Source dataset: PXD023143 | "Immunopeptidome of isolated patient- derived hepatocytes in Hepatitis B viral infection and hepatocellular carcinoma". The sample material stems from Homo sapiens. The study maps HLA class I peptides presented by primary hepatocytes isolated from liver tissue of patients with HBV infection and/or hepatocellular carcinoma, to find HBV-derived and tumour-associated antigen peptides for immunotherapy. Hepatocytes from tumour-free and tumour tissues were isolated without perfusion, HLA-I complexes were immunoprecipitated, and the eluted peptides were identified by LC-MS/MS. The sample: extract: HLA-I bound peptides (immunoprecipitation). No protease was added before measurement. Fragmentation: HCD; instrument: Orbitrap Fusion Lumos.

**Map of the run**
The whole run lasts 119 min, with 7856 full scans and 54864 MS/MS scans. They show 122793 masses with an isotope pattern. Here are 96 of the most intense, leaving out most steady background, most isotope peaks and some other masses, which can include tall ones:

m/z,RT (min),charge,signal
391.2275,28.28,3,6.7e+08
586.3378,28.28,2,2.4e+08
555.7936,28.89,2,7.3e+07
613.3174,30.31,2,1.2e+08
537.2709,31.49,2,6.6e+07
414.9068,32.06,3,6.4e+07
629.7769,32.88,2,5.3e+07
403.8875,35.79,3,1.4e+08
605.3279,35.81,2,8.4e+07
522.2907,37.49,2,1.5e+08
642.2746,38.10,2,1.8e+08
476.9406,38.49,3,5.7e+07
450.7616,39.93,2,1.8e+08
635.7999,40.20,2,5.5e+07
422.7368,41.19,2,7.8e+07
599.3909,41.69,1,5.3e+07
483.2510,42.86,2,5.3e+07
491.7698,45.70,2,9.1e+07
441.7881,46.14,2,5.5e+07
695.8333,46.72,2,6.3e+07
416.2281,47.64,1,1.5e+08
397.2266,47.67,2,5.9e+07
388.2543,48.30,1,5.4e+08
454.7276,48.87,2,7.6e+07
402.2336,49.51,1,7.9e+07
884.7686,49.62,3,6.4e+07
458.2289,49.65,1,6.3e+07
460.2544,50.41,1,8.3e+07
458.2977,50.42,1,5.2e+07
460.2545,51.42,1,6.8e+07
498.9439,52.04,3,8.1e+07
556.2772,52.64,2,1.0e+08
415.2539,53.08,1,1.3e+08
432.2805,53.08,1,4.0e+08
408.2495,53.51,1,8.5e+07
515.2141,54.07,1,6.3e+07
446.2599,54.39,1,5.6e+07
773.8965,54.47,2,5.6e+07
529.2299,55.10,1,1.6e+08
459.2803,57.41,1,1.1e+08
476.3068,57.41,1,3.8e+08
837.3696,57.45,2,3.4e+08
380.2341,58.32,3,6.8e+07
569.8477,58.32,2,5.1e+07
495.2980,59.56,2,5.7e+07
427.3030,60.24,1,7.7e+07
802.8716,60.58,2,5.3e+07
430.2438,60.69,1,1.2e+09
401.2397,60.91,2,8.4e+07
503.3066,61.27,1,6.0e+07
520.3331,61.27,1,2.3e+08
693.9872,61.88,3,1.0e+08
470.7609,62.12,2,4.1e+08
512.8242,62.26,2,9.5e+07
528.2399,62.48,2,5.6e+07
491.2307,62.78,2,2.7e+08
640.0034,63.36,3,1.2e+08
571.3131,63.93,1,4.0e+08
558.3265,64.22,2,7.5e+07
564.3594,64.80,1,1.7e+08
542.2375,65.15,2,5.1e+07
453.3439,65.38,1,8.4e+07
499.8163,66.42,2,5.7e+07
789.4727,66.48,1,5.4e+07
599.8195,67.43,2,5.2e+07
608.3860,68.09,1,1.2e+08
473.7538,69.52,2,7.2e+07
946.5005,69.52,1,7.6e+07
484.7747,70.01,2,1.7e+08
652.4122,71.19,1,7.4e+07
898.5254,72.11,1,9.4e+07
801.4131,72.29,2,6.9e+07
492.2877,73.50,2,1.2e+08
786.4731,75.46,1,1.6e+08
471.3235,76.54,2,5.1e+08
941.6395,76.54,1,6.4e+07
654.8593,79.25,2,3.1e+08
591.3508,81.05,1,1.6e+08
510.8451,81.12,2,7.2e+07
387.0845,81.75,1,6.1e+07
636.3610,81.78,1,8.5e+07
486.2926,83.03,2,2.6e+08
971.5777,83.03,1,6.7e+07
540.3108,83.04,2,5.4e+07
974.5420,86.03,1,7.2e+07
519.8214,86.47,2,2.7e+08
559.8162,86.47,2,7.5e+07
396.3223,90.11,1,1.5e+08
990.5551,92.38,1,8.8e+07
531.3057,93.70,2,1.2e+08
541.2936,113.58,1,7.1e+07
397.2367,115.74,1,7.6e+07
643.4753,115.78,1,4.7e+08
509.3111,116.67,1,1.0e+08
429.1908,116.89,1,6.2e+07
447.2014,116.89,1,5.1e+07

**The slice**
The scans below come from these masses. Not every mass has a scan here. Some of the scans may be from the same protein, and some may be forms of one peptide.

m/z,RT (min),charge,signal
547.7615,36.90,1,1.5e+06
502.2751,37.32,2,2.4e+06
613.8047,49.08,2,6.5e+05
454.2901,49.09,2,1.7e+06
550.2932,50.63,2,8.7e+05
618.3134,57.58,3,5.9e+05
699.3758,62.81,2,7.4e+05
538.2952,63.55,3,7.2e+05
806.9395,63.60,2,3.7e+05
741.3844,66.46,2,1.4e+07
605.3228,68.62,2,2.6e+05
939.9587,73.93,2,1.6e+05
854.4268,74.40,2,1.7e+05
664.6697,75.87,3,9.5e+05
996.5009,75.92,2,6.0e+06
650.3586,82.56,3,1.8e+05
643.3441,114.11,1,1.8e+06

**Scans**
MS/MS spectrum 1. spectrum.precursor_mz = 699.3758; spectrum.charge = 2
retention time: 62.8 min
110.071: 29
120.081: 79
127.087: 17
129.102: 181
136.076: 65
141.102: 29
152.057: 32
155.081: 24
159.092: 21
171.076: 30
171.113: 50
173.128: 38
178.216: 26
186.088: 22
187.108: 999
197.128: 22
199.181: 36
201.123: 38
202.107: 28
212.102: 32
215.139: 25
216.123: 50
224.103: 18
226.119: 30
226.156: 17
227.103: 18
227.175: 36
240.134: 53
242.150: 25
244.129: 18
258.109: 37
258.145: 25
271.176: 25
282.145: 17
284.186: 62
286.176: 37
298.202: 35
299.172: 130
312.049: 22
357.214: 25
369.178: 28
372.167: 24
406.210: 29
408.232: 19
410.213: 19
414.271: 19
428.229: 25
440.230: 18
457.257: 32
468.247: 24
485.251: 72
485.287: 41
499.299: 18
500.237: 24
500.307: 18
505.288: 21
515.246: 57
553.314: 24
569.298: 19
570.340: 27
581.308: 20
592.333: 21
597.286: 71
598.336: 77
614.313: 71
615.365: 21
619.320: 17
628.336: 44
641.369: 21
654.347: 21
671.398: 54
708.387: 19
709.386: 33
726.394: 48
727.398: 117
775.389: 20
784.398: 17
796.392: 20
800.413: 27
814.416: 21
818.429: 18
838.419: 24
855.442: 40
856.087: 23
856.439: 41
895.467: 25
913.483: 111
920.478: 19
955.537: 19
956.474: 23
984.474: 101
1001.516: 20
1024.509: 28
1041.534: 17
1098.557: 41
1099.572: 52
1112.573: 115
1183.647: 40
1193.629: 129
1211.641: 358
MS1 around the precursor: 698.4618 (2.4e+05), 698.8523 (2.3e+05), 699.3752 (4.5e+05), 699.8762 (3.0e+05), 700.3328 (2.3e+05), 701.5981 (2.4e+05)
Peak annotations: {"y2 +PA": 187.108, "y3 +V": 286.176, "y4 +K": 414.271, "y7 +QEE": 800.413, "y8++ +L": 457.257, "y9 +W": 1099.572, "b2 +LG": 171.113, "b3 +Q": 299.172, "b4 +W": 485.251, "b5 +L": 598.336, "b6 +Q": 726.394, "b7 +E": 855.442, "b8 +E": 984.474, "b9 +K": 1112.573, "b10 +V": 1211.641, "y6-H2O": 654.347, "b3-NH3": 282.145, "b5-NH3": 581.308, "b6-H2O": 708.387, "b10-H2O": 1193.629, "a3": 271.176, "a5": 570.340, "a10": 1183.647, "GQ internal": 186.088, "VP internal": 197.128, "EK-H2O internal": 240.134, "LQ internal": 242.150, "QE internal": 258.109, "EK internal": 258.145, "EKV internal": 357.214, "GQW internal": 372.167, "QWL internal": 428.229, "LQEE internal": 500.237, "QEEK internal": 515.246, "Imm-W": 159.092, "b7 M+1": 856.439}
Peptide: LGQWLQEEKVPA
Confidence: 0.99
Next best: nothing close
From: Carbamoyl-phosphate synthase [ammonia], mitochondrial (CPS1, P31327)

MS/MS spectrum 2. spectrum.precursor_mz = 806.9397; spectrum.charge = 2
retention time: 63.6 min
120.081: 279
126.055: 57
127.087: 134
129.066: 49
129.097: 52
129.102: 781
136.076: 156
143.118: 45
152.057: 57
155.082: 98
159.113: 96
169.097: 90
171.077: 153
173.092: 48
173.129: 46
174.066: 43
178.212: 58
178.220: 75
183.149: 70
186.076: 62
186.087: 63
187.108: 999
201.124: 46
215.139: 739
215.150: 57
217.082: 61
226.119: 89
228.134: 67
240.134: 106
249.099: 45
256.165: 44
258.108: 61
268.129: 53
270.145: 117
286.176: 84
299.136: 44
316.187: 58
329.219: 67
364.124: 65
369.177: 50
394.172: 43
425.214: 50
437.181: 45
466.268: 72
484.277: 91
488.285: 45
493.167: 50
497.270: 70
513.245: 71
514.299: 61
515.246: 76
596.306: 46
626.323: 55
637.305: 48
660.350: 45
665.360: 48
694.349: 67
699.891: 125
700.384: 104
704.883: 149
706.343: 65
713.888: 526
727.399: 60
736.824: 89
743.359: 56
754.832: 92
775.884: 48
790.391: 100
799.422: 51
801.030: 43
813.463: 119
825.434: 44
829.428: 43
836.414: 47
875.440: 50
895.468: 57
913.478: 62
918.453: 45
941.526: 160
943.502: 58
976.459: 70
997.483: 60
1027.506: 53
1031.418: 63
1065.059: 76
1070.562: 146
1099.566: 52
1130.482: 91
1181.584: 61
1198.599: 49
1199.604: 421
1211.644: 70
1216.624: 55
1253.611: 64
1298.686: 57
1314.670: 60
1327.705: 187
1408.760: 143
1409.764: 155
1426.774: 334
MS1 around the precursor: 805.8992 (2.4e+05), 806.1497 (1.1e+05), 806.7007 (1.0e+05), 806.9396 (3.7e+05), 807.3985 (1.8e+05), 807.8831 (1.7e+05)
Compared with scan 1, the neutral mass is about 215.13 Da heavier. Shared peaks include that scan's y2, y3 and y9. Shifted by that mass: that scan's b3 to 514.299 (b5 here), b4 to 700.384 (b6 here), b5 to 813.463 (b7 here), b6 to 941.526 (b8 here), b7 to 1070.562 (b9 here).
Peak annotations: {"y2 +PA": 187.108, "y3 +V": 286.176, "y9": 1099.566, "b3 +KSL": 329.219, "b5 +GQ": 514.299, "b6 +W": 700.384, "b7 +L": 813.463, "b8 +Q": 941.526, "b9 +E": 1070.562, "b10 +E": 1199.604, "b11 +K": 1327.705, "b12 +V": 1426.774, "b12++": 713.888, "y2-H2O": 169.097, "b5-NH3": 497.270, "b10-H2O": 1181.584, "b12-H2O": 1408.760, "b12-NH3": 1409.764, "b12-H2O++": 704.883, "QEEK internal": 515.246}
Peptide: KSLGQWLQEEKVPA
Confidence: 0.99
Next best: nothing close
From: Carbamoyl-phosphate synthase [ammonia], mitochondrial (CPS1, P31327)

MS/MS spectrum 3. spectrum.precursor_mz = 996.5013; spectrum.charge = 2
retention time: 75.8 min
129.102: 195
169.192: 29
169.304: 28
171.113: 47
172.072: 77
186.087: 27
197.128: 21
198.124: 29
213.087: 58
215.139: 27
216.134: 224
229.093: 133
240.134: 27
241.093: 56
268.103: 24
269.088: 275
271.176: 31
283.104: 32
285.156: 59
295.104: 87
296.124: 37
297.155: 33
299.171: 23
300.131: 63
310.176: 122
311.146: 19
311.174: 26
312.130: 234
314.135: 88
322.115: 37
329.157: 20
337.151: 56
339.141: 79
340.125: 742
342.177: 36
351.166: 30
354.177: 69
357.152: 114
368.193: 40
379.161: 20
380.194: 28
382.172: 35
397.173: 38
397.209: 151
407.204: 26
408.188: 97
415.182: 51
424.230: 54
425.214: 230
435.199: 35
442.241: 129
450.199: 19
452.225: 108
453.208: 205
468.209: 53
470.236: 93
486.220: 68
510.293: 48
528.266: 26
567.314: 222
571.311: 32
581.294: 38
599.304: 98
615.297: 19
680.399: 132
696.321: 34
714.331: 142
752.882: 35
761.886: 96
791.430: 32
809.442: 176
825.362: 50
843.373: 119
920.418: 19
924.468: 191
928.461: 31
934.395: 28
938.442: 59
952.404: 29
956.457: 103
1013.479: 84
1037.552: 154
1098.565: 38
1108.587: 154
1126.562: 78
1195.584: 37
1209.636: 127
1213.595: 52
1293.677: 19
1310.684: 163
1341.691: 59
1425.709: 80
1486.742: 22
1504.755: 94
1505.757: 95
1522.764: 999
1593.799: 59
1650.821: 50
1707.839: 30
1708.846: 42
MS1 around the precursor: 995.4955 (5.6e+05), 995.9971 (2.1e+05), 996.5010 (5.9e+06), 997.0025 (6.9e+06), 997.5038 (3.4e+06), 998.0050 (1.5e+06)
Peak annotations: {"y2 +KY": 310.176, "y3 +S": 397.209, "y4 +L": 510.293, "y5 +G": 567.314, "y6 +L": 680.399, "y7 +E": 809.442, "y8 +D": 924.468, "y9 +L": 1037.552, "y10 +A": 1108.587, "y11 +T": 1209.636, "y12 +T": 1310.684, "y14 +PD": 1522.764, "y14++": 761.886, "y15 +A": 1593.799, "y16 +G": 1650.821, "y17 +G": 1707.839, "b2 +IG": 171.113, "b3 +N": 285.156, "b4 +G": 342.177, "b6 +GA": 470.236, "y7-H2O": 791.430, "y14-H2O": 1504.755, "y14-H2O++": 752.882, "b5-NH3": 382.172, "b6-H2O": 452.225, "b6-NH3": 453.208, "a6": 442.241, "GN internal": 172.072, "GGA internal": 186.087, "SK-H2O internal": 198.124, "PD internal": 213.087, "SK internal": 216.134, "GNG internal": 229.093, "PDT-H2O internal": 296.124, "NGGA internal": 300.131, "PDT internal": 314.135, "PDTT internal": 415.182, "PDTTA internal": 486.220, "PDTTAL internal": 599.304, "y14-H2O M+1": 1505.757, "y17 M+1": 1708.846}
Peptide: IGNGGAPDTTALDELGLSKY
Confidence: 0.99
Next best: nothing close
From: Carbamoyl-phosphate synthase [ammonia], mitochondrial (CPS1, P31327)

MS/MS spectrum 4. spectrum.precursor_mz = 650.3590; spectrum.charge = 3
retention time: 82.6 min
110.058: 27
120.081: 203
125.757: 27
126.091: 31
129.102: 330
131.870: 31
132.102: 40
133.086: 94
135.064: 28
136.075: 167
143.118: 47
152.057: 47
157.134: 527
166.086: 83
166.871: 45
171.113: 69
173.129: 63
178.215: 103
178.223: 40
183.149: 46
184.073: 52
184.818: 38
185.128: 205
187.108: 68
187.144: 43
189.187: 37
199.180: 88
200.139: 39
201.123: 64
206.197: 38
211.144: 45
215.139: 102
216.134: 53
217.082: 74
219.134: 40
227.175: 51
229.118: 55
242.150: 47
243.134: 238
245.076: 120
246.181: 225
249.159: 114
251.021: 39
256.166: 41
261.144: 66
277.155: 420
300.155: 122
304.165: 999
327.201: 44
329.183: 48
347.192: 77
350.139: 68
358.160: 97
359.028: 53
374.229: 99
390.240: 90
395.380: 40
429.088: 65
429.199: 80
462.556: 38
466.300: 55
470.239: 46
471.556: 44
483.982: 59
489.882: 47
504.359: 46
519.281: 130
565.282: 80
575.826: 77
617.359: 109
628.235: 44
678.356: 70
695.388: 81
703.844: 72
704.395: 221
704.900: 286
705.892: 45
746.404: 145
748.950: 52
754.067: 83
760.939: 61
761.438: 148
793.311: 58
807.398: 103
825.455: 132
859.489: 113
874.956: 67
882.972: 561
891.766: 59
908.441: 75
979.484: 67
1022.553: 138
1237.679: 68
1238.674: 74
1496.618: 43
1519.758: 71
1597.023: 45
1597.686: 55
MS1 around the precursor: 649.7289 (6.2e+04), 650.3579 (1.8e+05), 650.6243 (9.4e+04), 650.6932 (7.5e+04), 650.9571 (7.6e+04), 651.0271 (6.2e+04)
Peak annotations: {"y2 +KV": 246.181, "y6": 617.359, "y7 +E": 746.404, "y8 +L": 859.489, "y9 +Y": 1022.553, "y10++ +K": 575.826, "y11 +S": 1237.679, "y13++ +GL": 704.395, "y14++ +L": 760.939, "y15++ +E": 825.455, "y16++ +D": 882.972, "b2 +AL": 185.128, "b3 +D": 300.155, "b4 +E": 429.199, "y13-H2O++": 695.388, "a2": 157.134, "LDE internal": 358.160, "Imm-Y": 136.075, "y13++ M+1": 704.900, "y11 M+1": 1238.674}
Peptide: ALDELGLSKYLESNGIKV
Confidence: 0.99
Next best: nothing close
From: Carbamoyl-phosphate synthase [ammonia], mitochondrial (CPS1, P31327)

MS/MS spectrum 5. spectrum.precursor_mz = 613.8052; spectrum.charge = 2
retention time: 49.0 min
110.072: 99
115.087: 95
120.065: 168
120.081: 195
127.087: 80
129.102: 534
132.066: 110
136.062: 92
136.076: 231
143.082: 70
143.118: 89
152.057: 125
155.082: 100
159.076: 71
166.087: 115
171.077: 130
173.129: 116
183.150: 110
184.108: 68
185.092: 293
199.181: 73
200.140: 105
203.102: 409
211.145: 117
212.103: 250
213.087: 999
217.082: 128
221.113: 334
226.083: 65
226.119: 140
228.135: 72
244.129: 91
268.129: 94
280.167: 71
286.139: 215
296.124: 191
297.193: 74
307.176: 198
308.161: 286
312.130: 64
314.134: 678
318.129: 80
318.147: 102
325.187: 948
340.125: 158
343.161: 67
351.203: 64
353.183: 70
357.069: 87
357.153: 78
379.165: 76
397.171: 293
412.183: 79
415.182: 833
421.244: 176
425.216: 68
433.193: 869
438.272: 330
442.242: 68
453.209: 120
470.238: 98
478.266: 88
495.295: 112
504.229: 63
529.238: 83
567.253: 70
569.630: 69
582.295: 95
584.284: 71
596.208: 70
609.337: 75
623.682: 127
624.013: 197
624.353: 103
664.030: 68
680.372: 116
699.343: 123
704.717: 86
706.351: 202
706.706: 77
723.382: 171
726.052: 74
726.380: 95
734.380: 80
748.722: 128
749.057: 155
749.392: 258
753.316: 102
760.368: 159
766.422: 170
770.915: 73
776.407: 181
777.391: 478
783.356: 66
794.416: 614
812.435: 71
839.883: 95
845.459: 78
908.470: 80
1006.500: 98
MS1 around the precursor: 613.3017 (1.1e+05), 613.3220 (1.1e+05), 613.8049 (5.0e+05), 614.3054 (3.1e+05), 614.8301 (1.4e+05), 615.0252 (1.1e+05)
Peak annotations: {"y1 +T": 120.065, "y2 +T": 221.113, "y4 +PD": 433.193, "y5 +A": 504.229, "b2 +NP": 212.103, "b3 +I": 325.187, "b4 +I": 438.272, "b5 +G": 495.295, "b6 +N": 609.337, "b8 +GG": 723.382, "b9 +A": 794.416, "b11 +PD": 1006.500, "y2-H2O": 203.102, "y3-H2O": 318.129, "y4-H2O": 415.182, "b3-H2O": 307.176, "b3-NH3": 308.161, "b4-NH3": 421.244, "b5-NH3": 478.266, "b8-NH3": 706.351, "b9-H2O": 776.407, "b9-NH3": 777.391, "a2": 184.108, "a3": 297.193, "a9": 766.422, "PI-CO internal": 183.150, "PD-CO internal": 185.092, "PI internal": 211.145, "PD internal": 213.087, "DT internal": 217.082, "GAP internal": 226.119, "PDT-H2O internal": 296.124, "PDT internal": 314.134}
Peptide: NPIIGNGGAPDTT
Confidence: 0.99
Next best: nothing close
From: Carbamoyl-phosphate synthase [ammonia], mitochondrial (CPS1, P31327)

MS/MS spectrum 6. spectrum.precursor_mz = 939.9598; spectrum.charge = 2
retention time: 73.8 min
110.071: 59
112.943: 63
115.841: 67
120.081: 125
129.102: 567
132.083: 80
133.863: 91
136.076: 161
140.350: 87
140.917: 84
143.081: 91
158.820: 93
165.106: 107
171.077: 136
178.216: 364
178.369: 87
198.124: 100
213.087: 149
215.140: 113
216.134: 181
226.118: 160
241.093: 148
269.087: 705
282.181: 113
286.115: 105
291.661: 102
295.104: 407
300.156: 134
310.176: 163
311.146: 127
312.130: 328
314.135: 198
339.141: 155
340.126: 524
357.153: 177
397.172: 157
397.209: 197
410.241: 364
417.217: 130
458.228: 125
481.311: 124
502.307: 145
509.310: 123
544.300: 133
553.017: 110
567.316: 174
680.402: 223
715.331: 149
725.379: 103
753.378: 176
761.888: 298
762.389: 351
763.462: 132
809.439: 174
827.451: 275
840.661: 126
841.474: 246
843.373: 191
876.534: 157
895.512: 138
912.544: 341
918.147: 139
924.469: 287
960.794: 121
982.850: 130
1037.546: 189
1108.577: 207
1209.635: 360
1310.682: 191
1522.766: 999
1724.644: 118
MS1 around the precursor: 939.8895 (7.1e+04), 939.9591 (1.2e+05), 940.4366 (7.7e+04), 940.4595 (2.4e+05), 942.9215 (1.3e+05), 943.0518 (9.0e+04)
Compared with scan 3, this peptide measures about 113.08 Da lighter. Recurring here: scan 3's y7, y8, y9, y10, y11, y12, y14 and y14++. Shifted by that mass: that scan's b6 to 357.153 (b5 here).
Peak annotations: {"y2 +KY": 310.176, "y3 +S": 397.209, "y5 +GL": 567.316, "y6 +L": 680.402, "y7 +E": 809.439, "y8 +D": 924.469, "y9 +L": 1037.546, "y10 +A": 1108.577, "y11 +T": 1209.635, "y12 +T": 1310.682, "y14 +PD": 1522.766, "y14++": 761.888, "b4": 286.115, "b5 +A": 357.153, "y14-NH3++": 753.378, "b4-NH3": 269.087, "b5-H2O": 339.141, "b5-NH3": 340.126, "GAP internal": 226.118, "ALD internal": 300.156, "PDT internal": 314.135, "Imm-Y": 136.076, "y14++ M+1": 762.389}
Peptide: GNGGAPDTTALDELGLSKY
Confidence: 0.98
Next best: nothing close
From: Carbamoyl-phosphate synthase [ammonia], mitochondrial (CPS1, P31327)

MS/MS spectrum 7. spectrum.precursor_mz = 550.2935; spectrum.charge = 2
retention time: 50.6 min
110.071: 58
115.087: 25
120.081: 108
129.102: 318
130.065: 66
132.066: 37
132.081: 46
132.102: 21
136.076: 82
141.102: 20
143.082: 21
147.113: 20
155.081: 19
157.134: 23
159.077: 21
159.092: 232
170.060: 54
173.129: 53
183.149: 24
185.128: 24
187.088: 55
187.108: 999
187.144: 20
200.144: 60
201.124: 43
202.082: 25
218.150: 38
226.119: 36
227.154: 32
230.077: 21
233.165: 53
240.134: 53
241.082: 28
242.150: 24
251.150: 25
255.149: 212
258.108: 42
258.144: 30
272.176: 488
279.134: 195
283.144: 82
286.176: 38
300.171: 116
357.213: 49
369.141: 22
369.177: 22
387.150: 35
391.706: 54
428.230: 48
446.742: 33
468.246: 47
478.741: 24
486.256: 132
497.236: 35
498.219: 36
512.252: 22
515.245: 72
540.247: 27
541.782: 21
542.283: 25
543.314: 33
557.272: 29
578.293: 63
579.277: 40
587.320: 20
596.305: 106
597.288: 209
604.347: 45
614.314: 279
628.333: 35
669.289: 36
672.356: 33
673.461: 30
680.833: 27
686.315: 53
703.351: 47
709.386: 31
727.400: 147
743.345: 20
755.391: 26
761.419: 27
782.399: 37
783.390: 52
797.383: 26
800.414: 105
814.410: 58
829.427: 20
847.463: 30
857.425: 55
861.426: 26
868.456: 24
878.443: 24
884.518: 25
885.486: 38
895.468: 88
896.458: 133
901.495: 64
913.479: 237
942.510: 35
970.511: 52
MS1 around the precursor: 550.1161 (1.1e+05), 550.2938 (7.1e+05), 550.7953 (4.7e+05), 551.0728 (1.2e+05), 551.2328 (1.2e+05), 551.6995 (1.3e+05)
Compared with scan 1, the neutral mass is about 298.16 Da lighter. Shared peaks include that scan's y2, y3 and y7. Moved by the same mass: that scan's b5 to 300.171 (b2 here), b6 to 428.230 (b3 here), b7 to 557.272 (b4 here), b8 to 686.315 (b5 here), b9 to 814.410 (b6 here).
Peak annotations: {"y2 +PA": 187.108, "y3 +V": 286.176, "y5 +EK": 543.314, "y6 +E": 672.356, "y7 +Q": 800.414, "b2 +WL": 300.171, "b3 +Q": 428.230, "b4 +E": 557.272, "b5 +E": 686.315, "b6 +K": 814.410, "b7 +V": 913.479, "y7-H2O": 782.399, "y7-NH3": 783.390, "y7-H2O++": 391.706, "b4-NH3": 540.247, "b5-NH3": 669.289, "b6-NH3": 797.383, "b7-H2O": 895.468, "b7-NH3": 896.458, "a2": 272.176, "a7": 885.486, "parent-NH3++": 541.782, "EK-H2O internal": 240.134, "LQ internal": 242.150, "QE internal": 258.108, "EK internal": 258.144, "EKV internal": 357.213, "QEE-H2O internal": 369.141, "QEE internal": 387.150, "EEKV internal": 486.256, "QEEK internal": 515.245, "Imm-W": 159.092, "parent-NH3++ M+1": 542.283}
Peptide: WLQEEKVPA
Confidence: 0.99
Next best: nothing close
From: Carbamoyl-phosphate synthase [ammonia], mitochondrial (CPS1, P31327)

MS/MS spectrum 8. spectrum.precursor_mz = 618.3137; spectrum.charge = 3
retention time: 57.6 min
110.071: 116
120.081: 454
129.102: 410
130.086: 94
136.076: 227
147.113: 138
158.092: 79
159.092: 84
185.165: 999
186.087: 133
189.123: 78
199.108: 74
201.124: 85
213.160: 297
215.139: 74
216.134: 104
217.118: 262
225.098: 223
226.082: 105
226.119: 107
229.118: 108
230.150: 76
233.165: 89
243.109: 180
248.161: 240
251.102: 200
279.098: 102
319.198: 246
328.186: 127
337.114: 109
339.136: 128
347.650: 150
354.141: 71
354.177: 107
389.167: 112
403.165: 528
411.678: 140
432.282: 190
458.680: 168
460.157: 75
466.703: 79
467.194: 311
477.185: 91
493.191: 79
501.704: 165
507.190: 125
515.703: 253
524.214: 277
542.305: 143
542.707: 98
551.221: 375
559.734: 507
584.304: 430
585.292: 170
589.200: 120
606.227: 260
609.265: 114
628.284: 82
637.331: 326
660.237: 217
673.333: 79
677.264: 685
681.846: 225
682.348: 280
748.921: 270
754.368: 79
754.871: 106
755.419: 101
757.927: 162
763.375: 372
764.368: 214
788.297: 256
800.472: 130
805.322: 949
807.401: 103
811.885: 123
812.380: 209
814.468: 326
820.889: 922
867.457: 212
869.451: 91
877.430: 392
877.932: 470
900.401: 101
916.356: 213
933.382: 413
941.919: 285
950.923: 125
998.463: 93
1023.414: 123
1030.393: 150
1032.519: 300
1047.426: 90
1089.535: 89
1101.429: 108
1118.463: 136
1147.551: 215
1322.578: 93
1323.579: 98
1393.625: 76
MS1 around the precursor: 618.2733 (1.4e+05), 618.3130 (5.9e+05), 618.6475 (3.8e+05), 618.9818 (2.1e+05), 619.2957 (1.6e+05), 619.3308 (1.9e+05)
Peak annotations: {"y1 +K": 147.113, "y2 +T": 248.161, "y3 +A": 319.198, "y4 +L": 432.282, "y6 +HW": 755.419, "y8 +YN": 1032.519, "y9 +D": 1147.551, "y11++ +SK": 681.846, "y12++ +Y": 763.375, "y13++ +D": 820.889, "y14++ +L": 877.430, "y14+++": 585.292, "b2 +VL": 213.160, "b3 +D": 328.186, "y1-H2O": 129.102, "y1-NH3": 130.086, "y2-H2O": 230.150, "y11-NH3++": 673.333, "y12-H2O++": 754.368, "y13-H2O++": 811.885, "y13-NH3++": 812.380, "a2": 185.165, "Imm-H": 110.071, "Imm-Y": 136.076, "Imm-W": 159.092, "y11++ M+1": 682.348, "y12-H2O++ M+1": 754.871, "y14++ M+1": 877.932}
Peptide: VLDYSKDYNHWLATK
Confidence: 0.99
Next best: nothing close
From: Carbamoyl-phosphate synthase [ammonia], mitochondrial (CPS1, P31327)

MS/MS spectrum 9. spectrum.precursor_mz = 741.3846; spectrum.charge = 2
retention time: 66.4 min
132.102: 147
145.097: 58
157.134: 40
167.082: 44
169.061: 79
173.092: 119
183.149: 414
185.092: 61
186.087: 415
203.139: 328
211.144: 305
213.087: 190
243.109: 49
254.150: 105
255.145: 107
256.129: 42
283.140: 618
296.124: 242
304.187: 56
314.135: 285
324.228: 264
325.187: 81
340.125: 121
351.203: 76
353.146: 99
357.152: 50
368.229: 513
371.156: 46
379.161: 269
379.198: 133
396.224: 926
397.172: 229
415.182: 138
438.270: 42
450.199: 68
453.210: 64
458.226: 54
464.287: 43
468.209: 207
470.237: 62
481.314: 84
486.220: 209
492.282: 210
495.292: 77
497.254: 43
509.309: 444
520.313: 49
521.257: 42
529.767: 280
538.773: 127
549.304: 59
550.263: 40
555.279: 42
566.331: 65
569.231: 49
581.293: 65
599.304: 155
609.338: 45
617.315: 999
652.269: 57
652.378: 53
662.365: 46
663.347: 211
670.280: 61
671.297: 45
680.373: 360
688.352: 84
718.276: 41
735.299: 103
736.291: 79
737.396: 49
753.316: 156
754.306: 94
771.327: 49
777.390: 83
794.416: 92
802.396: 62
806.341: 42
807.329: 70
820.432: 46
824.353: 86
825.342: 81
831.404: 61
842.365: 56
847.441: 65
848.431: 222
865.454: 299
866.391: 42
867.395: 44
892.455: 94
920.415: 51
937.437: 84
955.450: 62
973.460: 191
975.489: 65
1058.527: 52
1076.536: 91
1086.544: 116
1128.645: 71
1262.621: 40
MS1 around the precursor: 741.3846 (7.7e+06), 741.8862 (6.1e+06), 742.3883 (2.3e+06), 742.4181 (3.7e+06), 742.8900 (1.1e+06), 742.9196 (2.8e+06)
Peak annotations: {"y1 +L": 132.102, "y2 +A": 203.139, "y3 +T": 304.187, "y6 +PDT": 617.315, "y7 +A": 688.352, "y9 +GG": 802.396, "y11 +GN": 973.460, "y12 +I": 1086.544, "b2 +AN": 186.087, "b3 +P": 283.140, "b4 +I": 396.224, "b5 +I": 509.309, "b6 +G": 566.331, "b7 +N": 680.373, "b8 +G": 737.396, "b9 +G": 794.416, "b10 +A": 865.454, "y6-H2O": 599.304, "y11-H2O": 955.450, "b2-NH3": 169.061, "b4-NH3": 379.198, "b5-NH3": 492.282, "b6-NH3": 549.304, "b7-H2O": 662.365, "b7-NH3": 663.347, "b9-NH3": 777.390, "b10-H2O": 847.441, "b10-NH3": 848.431, "a3": 255.145, "a4": 368.229, "a5": 481.314, "a7": 652.378, "TA-CO internal": 145.097, "TA internal": 173.092, "PI-CO internal": 183.149, "PD-CO internal": 185.092, "PI internal": 211.144, "PD internal": 213.087, "PDT-H2O internal": 296.124, "PDT internal": 314.135, "PII internal": 324.228, "NPI internal": 325.187, "PDTT internal": 415.182, "NPII internal": 438.270, "PDTTA internal": 486.220, "PIIGN internal": 495.292}
Peptide: ANPIIGNGGAPDTTAL
Confidence: 0.98
Next best: nothing close
From: Carbamoyl-phosphate synthase [ammonia], mitochondrial (CPS1, P31327)

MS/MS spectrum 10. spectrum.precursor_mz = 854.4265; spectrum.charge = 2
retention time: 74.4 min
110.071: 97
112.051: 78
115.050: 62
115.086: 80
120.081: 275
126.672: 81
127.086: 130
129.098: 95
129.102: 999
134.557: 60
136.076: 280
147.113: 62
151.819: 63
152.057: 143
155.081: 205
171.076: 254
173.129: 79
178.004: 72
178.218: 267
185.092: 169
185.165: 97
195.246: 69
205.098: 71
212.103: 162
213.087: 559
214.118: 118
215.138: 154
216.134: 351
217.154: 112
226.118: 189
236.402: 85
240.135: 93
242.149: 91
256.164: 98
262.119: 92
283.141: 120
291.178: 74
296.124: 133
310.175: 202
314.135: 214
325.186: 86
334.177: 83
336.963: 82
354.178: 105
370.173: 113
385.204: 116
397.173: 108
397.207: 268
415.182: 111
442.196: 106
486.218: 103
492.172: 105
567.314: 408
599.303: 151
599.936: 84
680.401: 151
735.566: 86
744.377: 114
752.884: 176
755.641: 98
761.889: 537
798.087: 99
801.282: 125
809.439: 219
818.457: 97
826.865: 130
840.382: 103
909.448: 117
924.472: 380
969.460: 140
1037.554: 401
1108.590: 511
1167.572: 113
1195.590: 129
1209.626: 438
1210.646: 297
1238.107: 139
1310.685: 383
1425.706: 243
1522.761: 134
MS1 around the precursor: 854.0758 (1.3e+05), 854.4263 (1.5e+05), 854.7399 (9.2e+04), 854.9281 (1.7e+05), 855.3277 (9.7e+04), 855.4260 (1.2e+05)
Compared with scan 6, the neutral mass is about 171.07 Da lighter. The peaks in common include that scan's y7, y8, y9, y10, y11, y12, y14 and y14++. Shifted by that mass: scan 6's b4 to 115.050 (b2 here).
Peak annotations: {"y2 +KY": 310.175, "y3 +S": 397.207, "y5 +GL": 567.314, "y6 +L": 680.401, "y7 +E": 809.439, "y8 +D": 924.472, "y9 +L": 1037.554, "y10 +A": 1108.590, "y11 +T": 1209.626, "y12 +T": 1310.685, "y13 +D": 1425.706, "y14 +P": 1522.761, "y14++": 761.889, "b2 +GG": 115.050, "b4 +AP": 283.141, "y14-H2O++": 752.884, "GAP internal": 226.118, "PDT-H2O internal": 296.124, "PDT internal": 314.135, "PDTT internal": 415.182, "PDTTA internal": 486.218, "PDTTAL internal": 599.303, "Imm-Y": 136.076}
Peptide: GGAPDTTALDELGLSKY
Confidence: 0.99
Next best: nothing close
From: Carbamoyl-phosphate synthase [ammonia], mitochondrial (CPS1, P31327)

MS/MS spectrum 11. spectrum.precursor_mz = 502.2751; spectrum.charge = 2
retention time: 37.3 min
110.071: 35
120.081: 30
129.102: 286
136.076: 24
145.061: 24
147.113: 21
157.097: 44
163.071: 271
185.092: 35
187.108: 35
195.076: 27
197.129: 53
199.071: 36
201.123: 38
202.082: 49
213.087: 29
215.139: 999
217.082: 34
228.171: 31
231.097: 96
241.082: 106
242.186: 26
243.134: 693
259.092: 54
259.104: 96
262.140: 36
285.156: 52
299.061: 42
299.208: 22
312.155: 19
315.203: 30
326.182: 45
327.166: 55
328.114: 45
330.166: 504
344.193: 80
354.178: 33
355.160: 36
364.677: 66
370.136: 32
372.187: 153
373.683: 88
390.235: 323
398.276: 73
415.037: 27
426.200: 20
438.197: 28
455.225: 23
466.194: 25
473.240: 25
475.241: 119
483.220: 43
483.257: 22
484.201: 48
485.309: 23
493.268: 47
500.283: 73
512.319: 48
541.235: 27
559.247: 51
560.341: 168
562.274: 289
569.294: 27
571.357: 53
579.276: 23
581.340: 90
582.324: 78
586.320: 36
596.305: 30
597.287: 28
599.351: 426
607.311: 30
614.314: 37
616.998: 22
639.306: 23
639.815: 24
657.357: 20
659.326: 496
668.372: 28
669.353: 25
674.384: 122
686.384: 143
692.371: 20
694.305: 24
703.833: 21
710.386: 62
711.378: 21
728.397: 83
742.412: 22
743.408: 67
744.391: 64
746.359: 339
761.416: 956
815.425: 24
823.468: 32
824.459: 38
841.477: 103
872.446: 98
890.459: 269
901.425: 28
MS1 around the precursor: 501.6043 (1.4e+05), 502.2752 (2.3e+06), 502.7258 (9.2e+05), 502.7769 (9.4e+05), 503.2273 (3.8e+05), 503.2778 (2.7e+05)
Peak annotations: {"y2 +SG": 163.071, "y3 +V": 262.140, "y4 +K": 390.235, "y6 +GI": 560.341, "y7 +N": 674.384, "y8 +S": 761.416, "y9 +E": 890.459, "b2 +LE": 243.134, "b3 +S": 330.166, "b6 +NGI": 614.314, "b7 +K": 742.412, "b8 +V": 841.477, "y2-H2O": 145.061, "y5-H2O": 485.309, "y7-NH3": 657.357, "y8-H2O": 743.408, "y8-NH3": 744.391, "y9-H2O": 872.446, "b3-H2O": 312.155, "b4-H2O": 426.200, "b5-H2O": 483.220, "b5-NH3": 484.201, "b6-H2O": 596.305, "b6-NH3": 597.287, "b8-H2O": 823.468, "b8-NH3": 824.459, "a2": 215.139, "a6": 586.320, "parent-H2O++": 493.268, "VS internal": 187.108, "ES-H2O internal": 199.071, "SN internal": 202.082, "ES internal": 217.082, "KV internal": 228.171, "IK internal": 242.186, "SNG internal": 259.104, "NGI internal": 285.156, "GIK internal": 299.208, "KVS internal": 315.203, "SNGI internal": 372.187, "GIKV internal": 398.276}
Peptide: LESNGIKVSG
Confidence: 0.99
Next best: nothing close
From: Carbamoyl-phosphate synthase [ammonia], mitochondrial (CPS1, P31327)

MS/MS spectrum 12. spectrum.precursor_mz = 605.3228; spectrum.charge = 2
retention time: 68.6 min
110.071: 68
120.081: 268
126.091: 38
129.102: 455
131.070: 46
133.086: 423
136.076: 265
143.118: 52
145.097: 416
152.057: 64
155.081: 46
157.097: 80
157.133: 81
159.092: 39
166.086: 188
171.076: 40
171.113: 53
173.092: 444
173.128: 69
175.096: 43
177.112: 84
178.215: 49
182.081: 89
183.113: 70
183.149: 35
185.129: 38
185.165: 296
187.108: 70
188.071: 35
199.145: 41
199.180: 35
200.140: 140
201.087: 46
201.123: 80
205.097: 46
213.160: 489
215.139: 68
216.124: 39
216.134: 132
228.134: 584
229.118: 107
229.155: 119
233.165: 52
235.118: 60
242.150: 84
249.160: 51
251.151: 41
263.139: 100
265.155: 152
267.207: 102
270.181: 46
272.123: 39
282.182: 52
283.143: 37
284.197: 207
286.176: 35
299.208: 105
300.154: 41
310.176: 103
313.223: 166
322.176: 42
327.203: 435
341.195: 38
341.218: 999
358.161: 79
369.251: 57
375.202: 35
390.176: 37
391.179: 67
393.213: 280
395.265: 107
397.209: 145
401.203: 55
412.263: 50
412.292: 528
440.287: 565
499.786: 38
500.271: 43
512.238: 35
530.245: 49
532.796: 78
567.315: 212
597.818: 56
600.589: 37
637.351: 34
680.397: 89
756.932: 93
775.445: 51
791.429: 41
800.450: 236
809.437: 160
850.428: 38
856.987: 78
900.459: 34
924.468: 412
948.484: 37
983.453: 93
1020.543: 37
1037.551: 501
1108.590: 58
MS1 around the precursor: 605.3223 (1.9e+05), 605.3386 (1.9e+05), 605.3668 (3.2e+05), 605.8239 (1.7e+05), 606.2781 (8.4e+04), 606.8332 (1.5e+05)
Compared with scan 10, this peptide measures about 498.21 Da lighter. Shared peaks include scan 10's y2, y3, y5, y6, y7, y8, y9 and y10.
Peak annotations: {"y1 +Y": 182.081, "y2 +K": 310.176, "y3 +S": 397.209, "y5 +GL": 567.315, "y6 +L": 680.397, "y7 +E": 809.437, "y8 +D": 924.468, "y9 +L": 1037.551, "y10 +A": 1108.590, "b2 +TA": 173.092, "b3 +L": 286.176, "b4 +D": 401.203, "b5 +E": 530.245, "b9": 900.459, "y7-H2O": 791.429, "b2-H2O": 155.081, "b5-H2O": 512.238, "a2": 145.097, "LGL internal": 284.197, "ALD internal": 300.154, "LDE internal": 358.161, "Imm-Y": 136.076}
Peptide: TALDELGLSKY
Confidence: 0.99
Next best: nothing close
From: Carbamoyl-phosphate synthase [ammonia], mitochondrial (CPS1, P31327)

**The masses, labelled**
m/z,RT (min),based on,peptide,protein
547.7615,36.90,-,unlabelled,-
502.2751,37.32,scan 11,LESNGIKVSG,CPS1
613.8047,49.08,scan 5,NPIIGNGGAPDTT,CPS1
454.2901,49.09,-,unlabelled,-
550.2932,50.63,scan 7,WLQEEKVPA,CPS1
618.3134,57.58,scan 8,VLDYSKDYNHWLATK,CPS1
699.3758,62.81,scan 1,LGQWLQEEKVPA,CPS1
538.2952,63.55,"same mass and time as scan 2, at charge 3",KSLGQWLQEEKVPA,CPS1
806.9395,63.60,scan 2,KSLGQWLQEEKVPA,CPS1
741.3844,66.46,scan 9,ANPIIGNGGAPDTTAL,CPS1
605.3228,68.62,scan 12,TALDELGLSKY,CPS1
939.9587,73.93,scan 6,GNGGAPDTTALDELGLSKY,CPS1
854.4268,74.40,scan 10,GGAPDTTALDELGLSKY,CPS1
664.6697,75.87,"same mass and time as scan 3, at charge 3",IGNGGAPDTTALDELGLSKY,CPS1
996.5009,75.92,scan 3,IGNGGAPDTTALDELGLSKY,CPS1
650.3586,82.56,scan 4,ALDELGLSKYLESNGIKV,CPS1
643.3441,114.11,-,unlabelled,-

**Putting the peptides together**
- Scans 1, 2, 3, 4, 5, 6, 7, 8, 9, 10, 11 and 12: 12 peptides of Carbamoyl-phosphate synthase [ammonia], mitochondrial (CPS1, P31327). These scans cover residues 97-130 and 133-160 of its 1500 residues.